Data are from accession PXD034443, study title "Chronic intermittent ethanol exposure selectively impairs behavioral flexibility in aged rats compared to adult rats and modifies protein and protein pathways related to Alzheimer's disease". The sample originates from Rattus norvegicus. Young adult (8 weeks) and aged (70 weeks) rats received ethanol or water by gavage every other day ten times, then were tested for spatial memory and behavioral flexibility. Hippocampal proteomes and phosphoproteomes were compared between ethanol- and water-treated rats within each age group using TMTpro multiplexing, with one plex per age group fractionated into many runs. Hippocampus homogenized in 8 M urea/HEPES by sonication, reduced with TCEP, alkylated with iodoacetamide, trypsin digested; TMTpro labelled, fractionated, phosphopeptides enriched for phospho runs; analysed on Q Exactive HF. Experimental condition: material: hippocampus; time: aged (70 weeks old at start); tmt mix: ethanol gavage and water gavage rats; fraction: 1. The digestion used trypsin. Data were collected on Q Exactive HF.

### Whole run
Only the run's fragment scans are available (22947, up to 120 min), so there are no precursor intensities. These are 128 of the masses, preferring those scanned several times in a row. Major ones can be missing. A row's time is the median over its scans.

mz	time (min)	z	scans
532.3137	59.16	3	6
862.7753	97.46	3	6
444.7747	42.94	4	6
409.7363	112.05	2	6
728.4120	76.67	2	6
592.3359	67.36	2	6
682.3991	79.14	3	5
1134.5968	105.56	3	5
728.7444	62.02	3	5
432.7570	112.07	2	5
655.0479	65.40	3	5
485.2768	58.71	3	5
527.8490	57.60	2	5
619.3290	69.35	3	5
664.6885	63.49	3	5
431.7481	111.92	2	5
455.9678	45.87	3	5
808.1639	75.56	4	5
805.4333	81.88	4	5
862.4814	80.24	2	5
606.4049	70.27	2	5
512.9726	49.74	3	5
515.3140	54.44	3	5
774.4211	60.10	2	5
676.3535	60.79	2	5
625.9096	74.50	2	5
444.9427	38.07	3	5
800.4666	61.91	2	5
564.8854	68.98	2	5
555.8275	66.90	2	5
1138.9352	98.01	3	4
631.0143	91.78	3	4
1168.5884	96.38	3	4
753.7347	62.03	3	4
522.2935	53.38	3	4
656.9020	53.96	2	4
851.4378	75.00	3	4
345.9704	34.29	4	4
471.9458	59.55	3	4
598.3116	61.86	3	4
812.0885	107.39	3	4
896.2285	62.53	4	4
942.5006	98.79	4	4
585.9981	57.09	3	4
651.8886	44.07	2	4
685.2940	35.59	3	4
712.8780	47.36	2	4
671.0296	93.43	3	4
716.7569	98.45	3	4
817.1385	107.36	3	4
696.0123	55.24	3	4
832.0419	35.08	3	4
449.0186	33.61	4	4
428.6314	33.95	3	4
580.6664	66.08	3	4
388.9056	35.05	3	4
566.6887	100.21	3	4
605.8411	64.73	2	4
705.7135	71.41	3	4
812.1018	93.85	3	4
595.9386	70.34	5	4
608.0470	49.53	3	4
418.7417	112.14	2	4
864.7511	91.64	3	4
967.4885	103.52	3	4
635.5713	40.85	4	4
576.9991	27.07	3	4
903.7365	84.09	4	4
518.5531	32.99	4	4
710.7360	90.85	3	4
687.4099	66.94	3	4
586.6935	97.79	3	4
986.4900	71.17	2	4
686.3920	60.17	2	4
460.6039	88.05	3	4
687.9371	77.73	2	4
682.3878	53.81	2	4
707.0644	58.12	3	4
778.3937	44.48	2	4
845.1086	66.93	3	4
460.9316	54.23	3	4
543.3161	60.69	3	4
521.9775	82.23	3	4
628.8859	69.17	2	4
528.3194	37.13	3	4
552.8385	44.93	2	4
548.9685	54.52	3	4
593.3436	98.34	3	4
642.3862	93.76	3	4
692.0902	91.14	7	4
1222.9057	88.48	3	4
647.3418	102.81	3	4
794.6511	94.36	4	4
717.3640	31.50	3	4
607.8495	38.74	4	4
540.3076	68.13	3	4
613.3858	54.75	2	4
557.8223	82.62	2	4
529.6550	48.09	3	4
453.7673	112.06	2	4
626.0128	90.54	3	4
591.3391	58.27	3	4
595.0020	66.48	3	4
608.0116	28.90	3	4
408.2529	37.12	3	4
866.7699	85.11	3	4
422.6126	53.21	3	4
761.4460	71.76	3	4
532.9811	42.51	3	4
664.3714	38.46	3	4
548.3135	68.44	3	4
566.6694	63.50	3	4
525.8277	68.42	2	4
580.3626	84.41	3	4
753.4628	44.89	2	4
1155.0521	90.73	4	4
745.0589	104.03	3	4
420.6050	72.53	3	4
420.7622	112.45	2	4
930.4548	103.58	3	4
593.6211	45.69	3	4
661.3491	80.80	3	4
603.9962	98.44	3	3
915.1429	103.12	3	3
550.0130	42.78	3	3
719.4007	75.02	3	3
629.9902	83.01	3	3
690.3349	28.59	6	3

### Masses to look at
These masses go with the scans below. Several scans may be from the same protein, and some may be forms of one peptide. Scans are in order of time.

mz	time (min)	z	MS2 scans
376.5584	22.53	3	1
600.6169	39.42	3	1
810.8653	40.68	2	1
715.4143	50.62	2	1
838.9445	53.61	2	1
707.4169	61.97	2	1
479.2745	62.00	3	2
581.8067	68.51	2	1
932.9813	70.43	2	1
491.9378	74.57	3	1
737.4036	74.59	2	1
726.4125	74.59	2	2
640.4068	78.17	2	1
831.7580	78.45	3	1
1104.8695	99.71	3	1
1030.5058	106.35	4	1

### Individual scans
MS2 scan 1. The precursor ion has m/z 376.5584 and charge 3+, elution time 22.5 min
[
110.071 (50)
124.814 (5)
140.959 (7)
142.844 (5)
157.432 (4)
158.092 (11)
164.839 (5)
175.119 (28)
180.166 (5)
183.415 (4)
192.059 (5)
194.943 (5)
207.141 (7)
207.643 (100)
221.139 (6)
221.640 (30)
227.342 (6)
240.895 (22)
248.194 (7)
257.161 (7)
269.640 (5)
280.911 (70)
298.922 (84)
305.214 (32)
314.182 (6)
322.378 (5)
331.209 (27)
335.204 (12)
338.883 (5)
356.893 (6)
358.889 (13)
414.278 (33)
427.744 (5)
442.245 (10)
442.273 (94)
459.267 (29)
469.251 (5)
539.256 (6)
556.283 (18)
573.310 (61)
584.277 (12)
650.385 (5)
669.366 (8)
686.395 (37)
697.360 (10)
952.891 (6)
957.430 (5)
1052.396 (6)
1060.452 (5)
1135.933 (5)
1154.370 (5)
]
Sequences that fit:
#1 [+304.2071]-HLNQGVR, confident, 99%
Fragment assignments:
110.071 → immonium H
158.092 → y1-NH3
175.119 → y1
221.640 → b1++
257.161 → y2-NH3
305.214 → tag ion
314.182 → y3-NH3
331.209 → y3
335.204 → b3++
414.278 → a1
427.744 → b5++
442.245 → y4-NH3
442.273 → b1
459.267 → y4
556.283 → y5-NH3
573.310 → y5
669.366 → y6-NH3
686.395 → y6

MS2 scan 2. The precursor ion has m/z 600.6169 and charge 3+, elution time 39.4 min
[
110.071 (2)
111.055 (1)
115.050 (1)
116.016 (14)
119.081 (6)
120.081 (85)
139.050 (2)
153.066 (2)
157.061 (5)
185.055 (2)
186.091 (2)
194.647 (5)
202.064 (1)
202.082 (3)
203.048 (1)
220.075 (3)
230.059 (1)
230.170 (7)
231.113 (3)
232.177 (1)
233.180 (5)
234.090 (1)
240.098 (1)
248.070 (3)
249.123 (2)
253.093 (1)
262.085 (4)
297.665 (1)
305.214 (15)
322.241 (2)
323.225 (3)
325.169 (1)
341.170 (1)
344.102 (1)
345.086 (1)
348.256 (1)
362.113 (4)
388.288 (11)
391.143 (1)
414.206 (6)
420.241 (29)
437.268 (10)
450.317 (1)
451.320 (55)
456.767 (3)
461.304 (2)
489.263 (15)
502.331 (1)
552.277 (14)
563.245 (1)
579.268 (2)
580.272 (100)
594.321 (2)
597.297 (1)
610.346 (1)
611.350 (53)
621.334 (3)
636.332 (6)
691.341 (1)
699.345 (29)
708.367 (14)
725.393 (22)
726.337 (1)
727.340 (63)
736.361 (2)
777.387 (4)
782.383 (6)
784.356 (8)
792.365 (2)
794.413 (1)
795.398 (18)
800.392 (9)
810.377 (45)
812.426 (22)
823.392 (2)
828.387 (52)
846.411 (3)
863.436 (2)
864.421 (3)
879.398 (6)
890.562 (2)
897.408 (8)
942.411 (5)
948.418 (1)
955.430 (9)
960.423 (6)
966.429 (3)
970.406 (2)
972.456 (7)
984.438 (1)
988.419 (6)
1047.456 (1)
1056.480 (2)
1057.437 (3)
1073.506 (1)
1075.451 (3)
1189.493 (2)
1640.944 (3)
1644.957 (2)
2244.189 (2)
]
Sequences that fit:
#1 [+304.2071]-DC[+57.0215]FTC[+57.0215]SNC[+57.0215]K[+304.2071], confident, 99%
Fragment assignments:
120.081 → immonium F
202.082 → internal SN
220.075 → internal C[+57.0215]S-CO
230.059 → internal C[+57.0215]S-H2O
231.113 → internal FT-H2O
234.090 → internal TC[+57.0215]-CO
248.070 → internal C[+57.0215]S
249.123 → internal FT
262.085 → internal TC[+57.0215]
297.665 → y2-NH3++
305.214 → tag ion
344.102 → internal C[+57.0215]SN-H2O
362.113 → internal C[+57.0215]SN
420.241 → b1
451.320 → y1
552.277 → a2
580.272 → b2
594.321 → y2-NH3
611.350 → y2
699.345 → a3
708.367 → y3-NH3
725.393 → y3
727.340 → b3
794.413 → y4-H2O
795.398 → y4-NH3
800.392 → a4
810.377 → b4-H2O
812.426 → y4
828.387 → b4
955.430 → y5-NH3
960.423 → a5
970.406 → b5-H2O
972.456 → y5
988.419 → b5
1047.456 → a6
1056.480 → y6-NH3
1057.437 → b6-H2O
1073.506 → y6
1075.451 → b6
1189.493 → b7

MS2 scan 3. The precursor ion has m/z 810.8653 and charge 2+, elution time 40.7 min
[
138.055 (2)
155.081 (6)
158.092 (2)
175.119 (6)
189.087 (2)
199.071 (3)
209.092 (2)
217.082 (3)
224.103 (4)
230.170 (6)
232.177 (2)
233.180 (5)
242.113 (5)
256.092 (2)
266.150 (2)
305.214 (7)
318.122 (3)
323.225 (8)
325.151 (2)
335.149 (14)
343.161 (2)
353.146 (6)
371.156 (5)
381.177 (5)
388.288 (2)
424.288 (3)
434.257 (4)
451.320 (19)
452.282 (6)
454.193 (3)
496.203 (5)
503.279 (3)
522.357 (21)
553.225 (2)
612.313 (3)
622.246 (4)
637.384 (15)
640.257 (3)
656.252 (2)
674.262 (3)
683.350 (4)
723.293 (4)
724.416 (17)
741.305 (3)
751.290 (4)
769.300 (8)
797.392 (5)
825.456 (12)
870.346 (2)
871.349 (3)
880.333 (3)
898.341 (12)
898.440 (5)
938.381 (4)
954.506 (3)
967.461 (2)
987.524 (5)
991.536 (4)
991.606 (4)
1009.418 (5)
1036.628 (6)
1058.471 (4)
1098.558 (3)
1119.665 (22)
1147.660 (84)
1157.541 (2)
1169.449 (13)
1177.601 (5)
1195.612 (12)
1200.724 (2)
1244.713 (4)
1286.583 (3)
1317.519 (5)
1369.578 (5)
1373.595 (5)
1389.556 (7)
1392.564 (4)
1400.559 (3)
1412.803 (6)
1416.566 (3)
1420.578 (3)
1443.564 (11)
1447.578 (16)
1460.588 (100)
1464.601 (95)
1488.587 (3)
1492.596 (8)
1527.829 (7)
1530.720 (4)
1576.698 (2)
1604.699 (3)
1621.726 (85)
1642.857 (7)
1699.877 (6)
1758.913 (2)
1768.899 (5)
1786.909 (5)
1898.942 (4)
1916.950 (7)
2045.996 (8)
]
Sequences that fit:
#1 [+304.2071]-FC[+57.0215]ANTC[+57.0215]VEC[+57.0215]R, probable, 90%
Fragment assignments:
158.092 → y1-NH3
175.119 → y1
305.214 → tag ion
318.122 → y2-NH3
335.149 → y2
353.146 → y5-H2O++
424.288 → a1
452.282 → b1
496.203 → y8-H2O++
612.313 → b2
683.350 → b3
723.293 → y5
797.392 → b4
898.440 → b5
938.381 → y7
1009.418 → y8
1058.471 → b6
1157.541 → b7
1169.449 → y9
1286.583 → b8

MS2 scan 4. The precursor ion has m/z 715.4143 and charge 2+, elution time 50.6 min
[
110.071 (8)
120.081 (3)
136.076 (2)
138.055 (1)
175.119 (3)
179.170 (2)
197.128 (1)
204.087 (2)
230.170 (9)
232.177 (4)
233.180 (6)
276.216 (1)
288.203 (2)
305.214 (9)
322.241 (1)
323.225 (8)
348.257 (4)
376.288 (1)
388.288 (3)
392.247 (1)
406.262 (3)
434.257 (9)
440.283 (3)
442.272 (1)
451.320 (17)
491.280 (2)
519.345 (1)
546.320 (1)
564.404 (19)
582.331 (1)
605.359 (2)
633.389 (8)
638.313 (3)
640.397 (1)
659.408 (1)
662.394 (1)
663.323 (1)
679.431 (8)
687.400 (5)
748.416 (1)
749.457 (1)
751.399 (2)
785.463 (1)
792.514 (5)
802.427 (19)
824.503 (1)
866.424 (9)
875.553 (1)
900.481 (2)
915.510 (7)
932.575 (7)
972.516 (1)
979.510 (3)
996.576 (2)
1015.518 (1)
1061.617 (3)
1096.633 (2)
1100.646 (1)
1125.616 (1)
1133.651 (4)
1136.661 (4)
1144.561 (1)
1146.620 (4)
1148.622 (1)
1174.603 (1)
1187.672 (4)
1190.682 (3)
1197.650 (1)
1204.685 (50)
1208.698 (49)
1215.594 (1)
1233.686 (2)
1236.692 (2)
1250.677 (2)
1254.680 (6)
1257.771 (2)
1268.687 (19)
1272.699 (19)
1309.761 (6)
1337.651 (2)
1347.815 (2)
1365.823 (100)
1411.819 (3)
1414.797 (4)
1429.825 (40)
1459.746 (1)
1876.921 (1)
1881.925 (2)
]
Sequences that fit:
#1 [+304.2071]-EGM[+15.9949]IDIK[+304.2071], probable, 90%
Fragment assignments:
305.214 → tag ion
406.262 → a1
434.257 → b1
451.320 → y1
491.280 → b2
564.404 → y2
638.313 → b3
679.431 → y3
687.400 → b4-CH4SO
751.399 → b4
792.514 → y4
802.427 → b5-CH4SO
866.424 → b5
875.553 → y5-CH4SO
915.510 → b6-CH4SO
932.575 → y6-CH4SO
979.510 → b6
996.576 → y6
1429.825 → parent

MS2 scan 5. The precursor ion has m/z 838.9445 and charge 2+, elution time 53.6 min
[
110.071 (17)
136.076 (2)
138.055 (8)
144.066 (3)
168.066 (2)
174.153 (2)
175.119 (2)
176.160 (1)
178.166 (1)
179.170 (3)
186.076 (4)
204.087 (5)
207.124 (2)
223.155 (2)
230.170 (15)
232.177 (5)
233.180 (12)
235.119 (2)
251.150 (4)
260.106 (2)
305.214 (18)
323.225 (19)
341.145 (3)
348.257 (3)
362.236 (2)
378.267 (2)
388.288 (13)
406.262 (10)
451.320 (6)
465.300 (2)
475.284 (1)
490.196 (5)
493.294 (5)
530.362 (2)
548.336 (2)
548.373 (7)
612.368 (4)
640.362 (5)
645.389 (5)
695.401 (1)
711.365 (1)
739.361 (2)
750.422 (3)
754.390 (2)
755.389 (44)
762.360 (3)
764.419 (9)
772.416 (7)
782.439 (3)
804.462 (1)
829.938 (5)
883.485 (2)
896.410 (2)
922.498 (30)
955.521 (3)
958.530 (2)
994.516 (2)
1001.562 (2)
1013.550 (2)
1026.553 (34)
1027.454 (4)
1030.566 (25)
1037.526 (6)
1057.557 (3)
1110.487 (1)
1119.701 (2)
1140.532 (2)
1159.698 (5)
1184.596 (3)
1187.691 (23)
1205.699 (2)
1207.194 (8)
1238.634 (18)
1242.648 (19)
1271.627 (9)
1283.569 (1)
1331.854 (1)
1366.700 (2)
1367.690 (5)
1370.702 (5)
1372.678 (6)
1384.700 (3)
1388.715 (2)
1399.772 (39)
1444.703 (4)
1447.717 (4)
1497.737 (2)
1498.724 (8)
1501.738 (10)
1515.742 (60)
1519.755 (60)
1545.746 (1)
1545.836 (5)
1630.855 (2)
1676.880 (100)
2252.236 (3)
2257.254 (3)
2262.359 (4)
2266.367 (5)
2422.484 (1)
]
Sequences that fit:
#1 [+304.2071]-TSFDK[+304.2071]PDQM, confident, 99%
Fragment assignments:
260.106 → y2-H2O
305.214 → tag ion
341.145 → internal PDQ
378.267 → a1
406.262 → b1
465.300 → a2
475.284 → b2-H2O
490.196 → y4
493.294 → b2
612.368 → a3
640.362 → b3
645.389 → internal DK[+304.2071]P
695.401 → internal FDK[+304.2071]
755.389 → b4
764.419 → b8++
782.439 → internal SFDK[+304.2071]
829.938 → parent-H2O++
922.498 → y5
1037.526 → y6
1159.698 → a5
1184.596 → y7
1187.691 → b5
1271.627 → y8
1399.772 → b7
1676.880 → parent

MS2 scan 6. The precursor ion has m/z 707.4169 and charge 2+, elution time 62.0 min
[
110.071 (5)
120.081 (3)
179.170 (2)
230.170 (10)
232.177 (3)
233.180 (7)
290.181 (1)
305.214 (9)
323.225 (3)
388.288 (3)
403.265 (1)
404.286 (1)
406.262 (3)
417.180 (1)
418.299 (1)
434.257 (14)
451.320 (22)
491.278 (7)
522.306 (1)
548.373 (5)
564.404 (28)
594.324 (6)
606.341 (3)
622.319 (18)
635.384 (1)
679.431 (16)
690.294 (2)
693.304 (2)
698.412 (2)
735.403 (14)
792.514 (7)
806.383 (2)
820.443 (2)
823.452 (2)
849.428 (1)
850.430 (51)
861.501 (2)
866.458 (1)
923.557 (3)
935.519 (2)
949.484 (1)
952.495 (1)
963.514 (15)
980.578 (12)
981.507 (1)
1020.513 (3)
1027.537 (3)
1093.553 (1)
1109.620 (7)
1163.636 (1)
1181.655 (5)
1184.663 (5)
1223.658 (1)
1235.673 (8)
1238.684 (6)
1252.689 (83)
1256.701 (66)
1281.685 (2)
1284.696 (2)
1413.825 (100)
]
Relative to scan 4, this peptide measures about 15.99 Da lighter. The peaks in common include that scan's b1, b2, y1, y2, y3 and y4. Moved by the same mass: scan 4's b3 to 622.319, b4 to 735.403, b5 to 850.430, b6 to 963.514, y6 to 980.578.
Sequences that fit:
#1 [+304.2071]-EGMIDIK[+304.2071], confident, 99%
Fragment assignments:
305.214 → tag ion
406.262 → a1
417.180 → internal GMID
434.257 → b1
451.320 → y1
491.278 → b2
564.404 → y2
594.324 → a3
622.319 → b3
679.431 → y3
698.412 → parent-H2O++
735.403 → b4
792.514 → y4
850.430 → b5
923.557 → y5
935.519 → a6
963.514 → b6
980.578 → y6
1413.825 → parent

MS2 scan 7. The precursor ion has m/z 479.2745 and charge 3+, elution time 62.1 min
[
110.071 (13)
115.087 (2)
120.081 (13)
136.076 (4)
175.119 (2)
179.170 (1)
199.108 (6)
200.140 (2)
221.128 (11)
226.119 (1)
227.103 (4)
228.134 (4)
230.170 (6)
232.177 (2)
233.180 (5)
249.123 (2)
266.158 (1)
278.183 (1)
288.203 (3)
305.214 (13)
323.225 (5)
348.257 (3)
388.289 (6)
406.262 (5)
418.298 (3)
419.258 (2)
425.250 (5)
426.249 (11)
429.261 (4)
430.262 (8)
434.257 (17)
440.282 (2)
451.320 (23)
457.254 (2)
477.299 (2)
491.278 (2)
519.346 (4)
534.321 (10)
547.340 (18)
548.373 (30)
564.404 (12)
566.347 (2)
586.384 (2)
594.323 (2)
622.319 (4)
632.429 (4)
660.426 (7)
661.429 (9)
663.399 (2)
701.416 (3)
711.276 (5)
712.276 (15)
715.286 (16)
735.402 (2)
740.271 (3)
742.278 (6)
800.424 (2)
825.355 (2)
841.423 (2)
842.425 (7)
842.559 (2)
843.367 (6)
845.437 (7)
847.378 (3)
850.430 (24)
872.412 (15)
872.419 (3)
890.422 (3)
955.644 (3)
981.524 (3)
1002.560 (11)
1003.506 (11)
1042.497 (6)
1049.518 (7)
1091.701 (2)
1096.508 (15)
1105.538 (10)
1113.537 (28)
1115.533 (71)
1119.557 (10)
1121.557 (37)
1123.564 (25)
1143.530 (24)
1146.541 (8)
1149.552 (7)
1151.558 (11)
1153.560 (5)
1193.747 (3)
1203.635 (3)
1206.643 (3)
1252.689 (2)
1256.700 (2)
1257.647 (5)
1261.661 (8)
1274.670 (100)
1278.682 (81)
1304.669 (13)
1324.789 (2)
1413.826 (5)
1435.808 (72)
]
Sequences that fit:
#1 [+304.2071]-EGMIDIK[+304.2071] with a sodium ion in place of a proton (+21.982 Da) (unlocalised), possible, 40%
Fragment assignments:
305.214 → tag ion
406.262 → a1
434.257 → b1
451.320 → y1
491.278 → b2
564.404 → y2
594.323 → a3
622.319 → b3
701.416 → y3
735.402 → b4
872.412 → b5
1002.560 → y6
1435.808 → parent

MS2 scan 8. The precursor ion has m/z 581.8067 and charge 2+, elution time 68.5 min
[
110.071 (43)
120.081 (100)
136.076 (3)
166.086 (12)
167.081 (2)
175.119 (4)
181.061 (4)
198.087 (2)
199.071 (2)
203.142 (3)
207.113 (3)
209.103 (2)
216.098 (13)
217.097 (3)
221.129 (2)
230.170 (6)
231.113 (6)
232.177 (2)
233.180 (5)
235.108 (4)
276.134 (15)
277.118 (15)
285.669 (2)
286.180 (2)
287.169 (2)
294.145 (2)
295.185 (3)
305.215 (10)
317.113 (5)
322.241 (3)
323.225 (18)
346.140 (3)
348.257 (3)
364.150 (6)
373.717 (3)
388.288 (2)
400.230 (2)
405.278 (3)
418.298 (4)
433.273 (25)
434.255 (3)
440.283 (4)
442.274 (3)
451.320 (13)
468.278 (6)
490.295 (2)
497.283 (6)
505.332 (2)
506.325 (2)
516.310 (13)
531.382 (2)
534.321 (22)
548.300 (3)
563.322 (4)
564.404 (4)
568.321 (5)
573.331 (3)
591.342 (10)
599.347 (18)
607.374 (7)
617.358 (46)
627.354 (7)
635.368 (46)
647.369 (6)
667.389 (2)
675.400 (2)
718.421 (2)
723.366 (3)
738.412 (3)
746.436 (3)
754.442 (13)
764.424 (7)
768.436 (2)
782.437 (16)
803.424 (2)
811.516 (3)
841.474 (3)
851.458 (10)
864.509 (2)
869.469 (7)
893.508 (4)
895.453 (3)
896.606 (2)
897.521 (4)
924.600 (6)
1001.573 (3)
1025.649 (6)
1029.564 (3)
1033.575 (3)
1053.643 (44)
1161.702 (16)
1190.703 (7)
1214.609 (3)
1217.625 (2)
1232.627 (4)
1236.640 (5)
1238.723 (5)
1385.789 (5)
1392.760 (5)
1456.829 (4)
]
Sequences that fit:
#1 [+304.2071]-QTTFSQF, confident, 98%
Fragment assignments:
120.081 → immonium F
166.086 → y1
198.087 → internal SQ-H2O
207.113 → internal FS-CO
216.098 → internal SQ
217.097 → internal FS-H2O
235.108 → internal FS
276.134 → y2-H2O
277.118 → y2-NH3
294.145 → y2
305.215 → tag ion
364.150 → y3-NH3
405.278 → a1
433.273 → b1
506.325 → a2
516.310 → b2-H2O
534.321 → b2
607.374 → a3
617.358 → b3-H2O
635.368 → b3
754.442 → a4
764.424 → b4-H2O
782.437 → b4
841.474 → a5
851.458 → b5-H2O
869.469 → b5

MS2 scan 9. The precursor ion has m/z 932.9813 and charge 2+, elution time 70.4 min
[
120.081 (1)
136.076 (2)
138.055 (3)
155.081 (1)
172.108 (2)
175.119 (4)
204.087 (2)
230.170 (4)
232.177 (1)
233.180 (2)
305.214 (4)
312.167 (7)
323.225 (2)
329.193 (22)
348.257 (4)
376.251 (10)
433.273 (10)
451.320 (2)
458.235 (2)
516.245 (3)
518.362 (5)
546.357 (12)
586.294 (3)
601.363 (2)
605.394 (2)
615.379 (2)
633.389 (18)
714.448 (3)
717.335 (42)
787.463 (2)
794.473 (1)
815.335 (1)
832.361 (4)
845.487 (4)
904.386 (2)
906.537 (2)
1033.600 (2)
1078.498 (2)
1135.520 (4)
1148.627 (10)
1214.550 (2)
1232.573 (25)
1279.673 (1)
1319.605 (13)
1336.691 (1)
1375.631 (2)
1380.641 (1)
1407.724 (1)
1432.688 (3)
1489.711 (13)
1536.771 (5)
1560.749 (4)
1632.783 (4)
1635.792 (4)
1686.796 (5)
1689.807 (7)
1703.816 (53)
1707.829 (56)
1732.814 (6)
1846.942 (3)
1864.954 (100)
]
Sequences that fit:
#1 [+304.2071]-AGLSPGFVDMGAEPGR, confident, 99%
Fragment assignments:
120.081 → immonium F
155.081 → internal PG
175.119 → y1
305.214 → tag ion
312.167 → y3-NH3
329.193 → y3
348.257 → a1
376.251 → b1
433.273 → b2
458.235 → y4
516.245 → internal PGFVD
518.362 → a3
546.357 → b3
586.294 → y6
605.394 → a4
615.379 → b4-H2O
633.389 → b4
717.335 → y7
787.463 → b6
815.335 → y8-NH3
832.361 → y8
1033.600 → b8
1078.498 → y10
1135.520 → y11
1148.627 → b9
1232.573 → y12
1279.673 → b10
1319.605 → y13
1336.691 → b11
1407.724 → b12
1432.688 → y14
1489.711 → y15
1536.771 → b13
1864.954 → parent

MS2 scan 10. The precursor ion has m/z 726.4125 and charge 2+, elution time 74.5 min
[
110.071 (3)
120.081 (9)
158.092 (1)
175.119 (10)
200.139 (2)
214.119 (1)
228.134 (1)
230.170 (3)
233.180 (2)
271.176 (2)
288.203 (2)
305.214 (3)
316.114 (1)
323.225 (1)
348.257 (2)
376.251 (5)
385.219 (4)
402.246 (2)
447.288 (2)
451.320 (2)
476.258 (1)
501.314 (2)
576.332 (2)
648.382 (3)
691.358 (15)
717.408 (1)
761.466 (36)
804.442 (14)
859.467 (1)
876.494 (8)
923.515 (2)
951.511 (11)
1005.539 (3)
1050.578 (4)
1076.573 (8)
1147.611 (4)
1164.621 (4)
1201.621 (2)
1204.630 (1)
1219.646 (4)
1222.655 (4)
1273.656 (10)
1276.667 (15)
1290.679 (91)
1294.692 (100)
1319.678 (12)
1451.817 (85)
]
Sequences that fit:
#1 [+304.2071]-AAEDLFVNIR, confident, 99%
Fragment assignments:
120.081 → immonium F
158.092 → y1-NH3
175.119 → y1
271.176 → y2-NH3
288.203 → y2
305.214 → tag ion
316.114 → internal AED
348.257 → a1
376.251 → b1
385.219 → y3-NH3
402.246 → y3
447.288 → b2
501.314 → y4
576.332 → b3
648.382 → y5
691.358 → b4
717.408 → parent-H2O++
761.466 → y6
804.442 → b5
859.467 → y7-NH3
876.494 → y7
923.515 → a6
951.511 → b6
1005.539 → y8
1050.578 → b7
1076.573 → y9
1164.621 → b8
1451.817 → parent

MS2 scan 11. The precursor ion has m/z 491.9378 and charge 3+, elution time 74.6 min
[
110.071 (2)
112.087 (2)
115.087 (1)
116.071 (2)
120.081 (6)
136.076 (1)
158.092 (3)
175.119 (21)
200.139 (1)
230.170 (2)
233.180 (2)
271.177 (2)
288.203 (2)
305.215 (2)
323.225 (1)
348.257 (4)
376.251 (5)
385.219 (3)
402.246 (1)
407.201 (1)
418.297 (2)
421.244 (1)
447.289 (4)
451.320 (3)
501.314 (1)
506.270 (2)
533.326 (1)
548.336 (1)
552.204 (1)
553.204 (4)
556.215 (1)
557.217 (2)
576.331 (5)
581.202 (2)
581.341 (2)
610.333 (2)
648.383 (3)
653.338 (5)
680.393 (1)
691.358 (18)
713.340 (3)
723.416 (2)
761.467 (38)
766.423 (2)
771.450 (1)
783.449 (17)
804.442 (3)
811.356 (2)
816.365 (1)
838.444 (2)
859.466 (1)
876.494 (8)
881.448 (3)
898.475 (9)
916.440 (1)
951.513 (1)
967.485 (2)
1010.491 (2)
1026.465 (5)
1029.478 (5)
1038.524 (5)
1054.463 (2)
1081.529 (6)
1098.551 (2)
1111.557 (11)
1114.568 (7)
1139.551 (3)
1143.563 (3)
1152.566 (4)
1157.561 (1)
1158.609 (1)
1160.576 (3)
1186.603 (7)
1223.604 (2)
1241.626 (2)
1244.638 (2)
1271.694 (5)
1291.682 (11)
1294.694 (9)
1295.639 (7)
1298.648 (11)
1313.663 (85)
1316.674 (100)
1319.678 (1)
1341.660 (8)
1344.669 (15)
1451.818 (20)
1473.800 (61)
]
Relative to scan 10, this peptide measures about 21.98 Da heavier. Recurring here: scan 10's b2, b3, y1, y2, y3, y4, y5 and y6. Moved by the same mass: that scan's b4 to 713.340, b8 to 1186.603, y7 to 898.475, y9 to 1098.551.
Sequences that fit:
#1 [+304.2071]-AAEDLFVNIR plus a sodium ion in place of a proton (+21.982 Da), site not determined, probable, 90%
Fragment assignments:
112.087 → immonium R-NH3
120.081 → immonium F
158.092 → y1-NH3
175.119 → y1
271.177 → y2-NH3
288.203 → y2
305.215 → tag ion
348.257 → a1
376.251 → b1
385.219 → y3-NH3
402.246 → y3
447.289 → b2
501.314 → y4
548.336 → a3
576.331 → b3
648.383 → y5
713.340 → b4
761.467 → y6
881.448 → y7-NH3
898.475 → y7
1010.491 → y8-NH3
1081.529 → y9-NH3
1098.551 → y9
1158.609 → a8
1186.603 → b8
1473.800 → parent

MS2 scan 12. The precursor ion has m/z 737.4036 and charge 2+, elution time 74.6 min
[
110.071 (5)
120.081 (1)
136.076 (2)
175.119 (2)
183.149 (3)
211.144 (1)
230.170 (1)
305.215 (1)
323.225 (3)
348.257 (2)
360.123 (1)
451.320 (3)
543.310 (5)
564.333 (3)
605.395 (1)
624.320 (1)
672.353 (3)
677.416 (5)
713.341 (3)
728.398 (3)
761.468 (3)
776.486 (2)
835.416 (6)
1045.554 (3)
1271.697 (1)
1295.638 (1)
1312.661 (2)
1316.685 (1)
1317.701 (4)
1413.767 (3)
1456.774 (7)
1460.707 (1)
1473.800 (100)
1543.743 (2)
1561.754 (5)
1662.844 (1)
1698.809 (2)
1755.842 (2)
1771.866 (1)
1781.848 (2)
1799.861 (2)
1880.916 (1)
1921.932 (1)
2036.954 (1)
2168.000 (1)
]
Sequences that fit: no reliable match

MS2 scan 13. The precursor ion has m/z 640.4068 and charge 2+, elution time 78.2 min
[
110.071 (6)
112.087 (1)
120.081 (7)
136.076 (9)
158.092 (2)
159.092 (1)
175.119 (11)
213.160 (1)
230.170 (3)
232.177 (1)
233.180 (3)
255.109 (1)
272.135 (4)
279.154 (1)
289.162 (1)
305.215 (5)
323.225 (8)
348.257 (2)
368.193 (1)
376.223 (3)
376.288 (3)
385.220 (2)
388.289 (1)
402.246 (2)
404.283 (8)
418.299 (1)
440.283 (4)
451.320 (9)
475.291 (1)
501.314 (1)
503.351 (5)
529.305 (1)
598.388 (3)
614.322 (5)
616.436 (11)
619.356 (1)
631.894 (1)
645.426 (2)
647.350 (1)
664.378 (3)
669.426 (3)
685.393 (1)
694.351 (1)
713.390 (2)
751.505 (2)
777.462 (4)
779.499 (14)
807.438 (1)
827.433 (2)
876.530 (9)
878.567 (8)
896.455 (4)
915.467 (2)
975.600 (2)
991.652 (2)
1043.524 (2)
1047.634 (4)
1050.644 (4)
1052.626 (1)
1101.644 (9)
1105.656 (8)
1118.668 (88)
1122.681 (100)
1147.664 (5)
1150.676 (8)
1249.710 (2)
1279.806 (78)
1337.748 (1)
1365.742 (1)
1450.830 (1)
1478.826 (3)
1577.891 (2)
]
Sequences that fit:
#1 [+304.2071]-VVLYVLNR, confident, 99%
Fragment assignments:
112.087 → immonium R-NH3
136.076 → immonium Y
158.092 → y1-NH3
175.119 → y1
272.135 → y2-NH3
289.162 → y2
305.215 → tag ion
376.223 → internal VLY
376.288 → a1
385.220 → y3-NH3
402.246 → y3
404.283 → b1
475.291 → internal VLYV
501.314 → y4
503.351 → b2
616.436 → b3
631.894 → parent-NH3++
647.350 → y5-NH3
664.378 → y5
751.505 → a4
777.462 → y6
779.499 → b4
876.530 → y7
878.567 → b5
991.652 → b6
1279.806 → parent

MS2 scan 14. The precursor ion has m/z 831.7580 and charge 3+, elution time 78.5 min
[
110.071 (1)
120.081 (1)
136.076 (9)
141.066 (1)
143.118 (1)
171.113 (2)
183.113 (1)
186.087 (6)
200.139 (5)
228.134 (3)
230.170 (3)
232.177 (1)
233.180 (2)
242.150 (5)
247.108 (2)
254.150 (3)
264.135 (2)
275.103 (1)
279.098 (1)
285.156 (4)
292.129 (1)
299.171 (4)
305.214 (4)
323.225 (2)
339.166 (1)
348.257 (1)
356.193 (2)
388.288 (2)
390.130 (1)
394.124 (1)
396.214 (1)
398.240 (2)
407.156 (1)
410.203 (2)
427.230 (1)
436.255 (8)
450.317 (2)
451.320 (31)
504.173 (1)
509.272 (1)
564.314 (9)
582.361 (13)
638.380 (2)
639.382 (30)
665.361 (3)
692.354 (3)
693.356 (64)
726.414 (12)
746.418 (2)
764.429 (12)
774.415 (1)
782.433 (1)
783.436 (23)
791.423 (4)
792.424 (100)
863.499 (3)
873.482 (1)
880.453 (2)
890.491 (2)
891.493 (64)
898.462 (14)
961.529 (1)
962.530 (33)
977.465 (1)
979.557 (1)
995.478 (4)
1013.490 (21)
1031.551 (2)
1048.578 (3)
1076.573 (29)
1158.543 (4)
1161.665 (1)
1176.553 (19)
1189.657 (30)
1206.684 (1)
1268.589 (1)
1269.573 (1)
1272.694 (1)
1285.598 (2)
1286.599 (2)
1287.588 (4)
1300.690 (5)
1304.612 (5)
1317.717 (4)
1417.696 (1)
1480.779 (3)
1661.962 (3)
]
Sequences that fit:
#1 [+304.2071]-MQEVVANLQYDDGSGMK[+304.2071], confident, 99%
Fragment assignments:
136.076 → immonium Y
143.118 → internal VA-CO
171.113 → internal VA
186.087 → internal AN
200.139 → internal NL-CO
228.134 → internal NL
242.150 → internal LQ
264.135 → internal QY-CO
279.098 → internal YD
285.156 → internal VAN
292.129 → internal QY
299.171 → internal ANL
305.214 → tag ion
356.193 → internal NLQ
394.124 → internal YDD
398.240 → internal VANL
407.156 → internal QYD
427.230 → internal ANLQ
436.255 → b1
451.320 → y1
564.314 → b2
582.361 → y2
639.382 → y3
665.361 → a3
693.356 → b3
726.414 → y4
764.429 → a4
774.415 → b4-H2O
783.436 → y5
792.424 → b4
863.499 → a5
873.482 → b5-H2O
880.453 → y6-H2O
891.493 → b5
898.462 → y6
962.530 → b6
995.478 → y7-H2O
1013.490 → y7
1048.578 → a7
1076.573 → b7
1158.543 → y8-H2O
1161.665 → a8
1176.553 → y8
1189.657 → b8
1286.599 → y9-H2O
1287.588 → y9-NH3
1300.690 → b9-NH3
1304.612 → y9
1317.717 → b9
1417.696 → y10
1480.779 → b10

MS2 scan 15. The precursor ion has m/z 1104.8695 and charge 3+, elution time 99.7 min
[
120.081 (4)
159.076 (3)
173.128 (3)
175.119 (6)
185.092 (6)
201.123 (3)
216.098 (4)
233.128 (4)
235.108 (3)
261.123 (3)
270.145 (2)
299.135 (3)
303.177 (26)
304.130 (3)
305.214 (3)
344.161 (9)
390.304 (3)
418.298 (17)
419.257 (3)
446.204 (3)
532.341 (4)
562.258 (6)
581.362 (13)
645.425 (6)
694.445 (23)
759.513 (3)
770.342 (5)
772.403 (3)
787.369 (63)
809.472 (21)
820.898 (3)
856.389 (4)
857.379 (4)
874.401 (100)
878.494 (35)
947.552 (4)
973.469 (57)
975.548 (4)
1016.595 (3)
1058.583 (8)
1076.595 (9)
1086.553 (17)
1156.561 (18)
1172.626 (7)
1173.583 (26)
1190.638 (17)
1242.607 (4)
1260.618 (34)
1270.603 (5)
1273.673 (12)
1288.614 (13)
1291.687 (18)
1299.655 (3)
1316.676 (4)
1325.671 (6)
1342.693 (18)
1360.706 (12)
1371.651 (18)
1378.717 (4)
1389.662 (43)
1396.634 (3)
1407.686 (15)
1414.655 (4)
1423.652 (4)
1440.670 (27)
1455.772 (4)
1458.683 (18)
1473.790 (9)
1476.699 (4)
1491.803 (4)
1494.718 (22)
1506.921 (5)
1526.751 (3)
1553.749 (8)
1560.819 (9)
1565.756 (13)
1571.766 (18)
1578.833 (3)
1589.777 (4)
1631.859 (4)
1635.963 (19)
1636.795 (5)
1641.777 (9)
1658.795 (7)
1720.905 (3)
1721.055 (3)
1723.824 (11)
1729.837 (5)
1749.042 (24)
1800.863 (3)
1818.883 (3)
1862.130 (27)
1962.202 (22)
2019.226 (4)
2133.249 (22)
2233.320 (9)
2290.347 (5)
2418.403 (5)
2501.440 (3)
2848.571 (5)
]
Sequences that fit:
#1 [+304.2071]-IYIDS[+79.9663]PTNTSISAASFSSLVSPQGSDGAR, confident, 99%
Fragment assignments:
120.081 → immonium F
159.076 → internal SA
173.128 → internal SI-CO
175.119 → y1
185.092 → internal SP
201.123 → internal SI
216.098 → internal TN
235.108 → internal SF
303.177 → y3
305.214 → tag ion
390.304 → a1
418.298 → b1
562.258 → y6
581.362 → b2
694.445 → b3
770.342 → y8-NH3
787.369 → y8
809.472 → b4
856.389 → y9-H2O
857.379 → y9-NH3
874.401 → y9
878.494 → b5-H3PO4
973.469 → y10
975.548 → b6-H3PO4
1076.595 → b7-H3PO4
1086.553 → y11
1156.561 → b7-H2O
1173.583 → y12
1190.638 → b8-H3PO4
1242.607 → y13-H2O
1260.618 → y13
1270.603 → b8-H2O
1288.614 → b8
1291.687 → b9-H3PO4
1371.651 → b9-H2O
1378.717 → b10-H3PO4
1389.662 → b9
1407.686 → y14
1458.683 → b10-H2O
1476.699 → b10
1491.803 → b11-H3PO4
1494.718 → y15
1565.756 → y16
1571.766 → b11-H2O
1578.833 → b12-H3PO4
1589.777 → b11
1636.795 → y17
1658.795 → b12-H2O
1720.905 → b14-H3PO4
1723.824 → y18
1729.837 → b13-H2O
1800.863 → b14-H2O
1818.883 → b14

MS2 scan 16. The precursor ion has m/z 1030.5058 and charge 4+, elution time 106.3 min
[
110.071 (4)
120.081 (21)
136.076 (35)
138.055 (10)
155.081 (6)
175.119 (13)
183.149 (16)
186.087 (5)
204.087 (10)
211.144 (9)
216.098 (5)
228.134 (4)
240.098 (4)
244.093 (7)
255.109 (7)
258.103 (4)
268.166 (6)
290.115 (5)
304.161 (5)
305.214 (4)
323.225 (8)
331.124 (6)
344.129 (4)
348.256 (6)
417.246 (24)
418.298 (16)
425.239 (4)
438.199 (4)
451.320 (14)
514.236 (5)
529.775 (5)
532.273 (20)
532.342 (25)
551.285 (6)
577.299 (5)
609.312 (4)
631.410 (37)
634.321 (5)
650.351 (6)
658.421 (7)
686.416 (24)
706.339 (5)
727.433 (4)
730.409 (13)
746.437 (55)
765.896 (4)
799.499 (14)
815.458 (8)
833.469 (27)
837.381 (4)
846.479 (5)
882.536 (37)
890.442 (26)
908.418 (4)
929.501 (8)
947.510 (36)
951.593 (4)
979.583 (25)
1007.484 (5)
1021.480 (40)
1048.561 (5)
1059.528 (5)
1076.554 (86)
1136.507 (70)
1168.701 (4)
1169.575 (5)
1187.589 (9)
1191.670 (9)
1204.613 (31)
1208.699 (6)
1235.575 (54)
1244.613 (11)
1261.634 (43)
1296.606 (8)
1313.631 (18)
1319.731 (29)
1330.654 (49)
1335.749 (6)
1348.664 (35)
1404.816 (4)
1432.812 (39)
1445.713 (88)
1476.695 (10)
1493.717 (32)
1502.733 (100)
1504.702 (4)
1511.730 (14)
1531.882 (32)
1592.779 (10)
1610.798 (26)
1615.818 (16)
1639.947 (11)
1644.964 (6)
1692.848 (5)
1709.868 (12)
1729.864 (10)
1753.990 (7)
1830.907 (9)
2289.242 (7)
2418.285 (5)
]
Sequences that fit:
#1 [+304.2071]-LNVDSNEQGSYVVAMETFTNLGPIVDMC[+57.0215]VVDLER, confident, 99%
Fragment assignments:
120.081 → immonium F
136.076 → immonium Y
155.081 → internal GP
175.119 → y1
183.149 → internal PI-CO
186.087 → internal QG
211.144 → internal PI
216.098 → internal TN
228.134 → internal NL
244.093 → internal NE
268.166 → internal LGP
304.161 → y2
305.214 → tag ion
331.124 → internal SNE
417.246 → y3
418.298 → b1
425.239 → internal PIVD
532.273 → y4
532.342 → b2
631.410 → b3
730.409 → y6
746.437 → b4
815.458 → b5-H2O
833.469 → b5
890.442 → y7
929.501 → b6-H2O
947.510 → b6
1021.480 → y8
1048.561 → a7
1059.528 → b7-NH3
1076.554 → b7
1136.507 → y9
1187.589 → b8-NH3
1204.613 → b8
1235.575 → y10
1244.613 → b9-NH3
1261.634 → b9
1330.654 → b10-H2O
1348.664 → b10
1445.713 → y12
1493.717 → b11-H2O
1502.733 → y13
1511.730 → b11
1592.779 → b12-H2O
1610.798 → b12
1615.818 → y14
1692.848 → b13-NH3
1709.868 → b13
1729.864 → y15
1830.907 → y16

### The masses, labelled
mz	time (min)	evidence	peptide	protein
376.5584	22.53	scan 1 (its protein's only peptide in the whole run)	[+304.2071]-HLNQGVR	Epha4 (rests on one peptide)
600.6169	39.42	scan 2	[+304.2071]-DC[+57.0215]FTC[+57.0215]SNC[+57.0215]K[+304.2071]	Fhl1
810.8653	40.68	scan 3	[+304.2071]-FC[+57.0215]ANTC[+57.0215]VEC[+57.0215]R	Fhl1
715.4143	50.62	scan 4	[+304.2071]-EGM[+15.9949]IDIK[+304.2071]	Rab6b
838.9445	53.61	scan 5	[+304.2071]-TSFDK[+304.2071]PDQM	Nckap1
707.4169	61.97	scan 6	[+304.2071]-EGMIDIK[+304.2071]	Rab6b
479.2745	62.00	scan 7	[+304.2071]-EGMIDIK[+304.2071] plus a sodium ion in place of a proton (+21.982 Da), site not determined (only a guess)	Rab6b, if the peptide is right
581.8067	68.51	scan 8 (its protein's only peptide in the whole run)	[+304.2071]-QTTFSQF	Slitrk5 (rests on one peptide)
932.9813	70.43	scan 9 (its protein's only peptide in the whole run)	[+304.2071]-AGLSPGFVDMGAEPGR	Lpcat4 (rests on one peptide)
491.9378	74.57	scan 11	[+304.2071]-AAEDLFVNIR, carrying a sodium ion in place of a proton (+21.982 Da) at an undetermined site	Nckap1
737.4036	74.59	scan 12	no label	-
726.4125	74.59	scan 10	[+304.2071]-AAEDLFVNIR	Nckap1
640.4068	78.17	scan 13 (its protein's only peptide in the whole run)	[+304.2071]-VVLYVLNR	Fam169a (rests on one peptide)
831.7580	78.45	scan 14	[+304.2071]-MQEVVANLQYDDGSGMK[+304.2071]	Ddb1
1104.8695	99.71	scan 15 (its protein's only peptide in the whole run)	[+304.2071]-IYIDS[+79.9663]PTNTSISAASFSSLVSPQGSDGAR	Smpd3 (rests on one peptide)
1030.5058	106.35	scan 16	[+304.2071]-LNVDSNEQGSYVVAMETFTNLGPIVDMC[+57.0215]VVDLER	Ddb1

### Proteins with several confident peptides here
- Scans 2 and 3: 2 peptides of Four and a half LIM domains protein 1 (Fhl1, Q9WUH4). These scans cover residues 35-44 and 125-133 of its 280 residues.
- Scans 5, 10 and 11: 2 peptides of Nck-associated protein 1 (Nckap1, P55161). These scans cover residues 306-315 and 882-890 of its 1128 residues.
- Scans 14 and 16: 2 peptides of DNA damage-binding protein 1 (Ddb1, Q9ESW0). These scans cover residues 336-369 and 1105-1121 of its 1140 residues.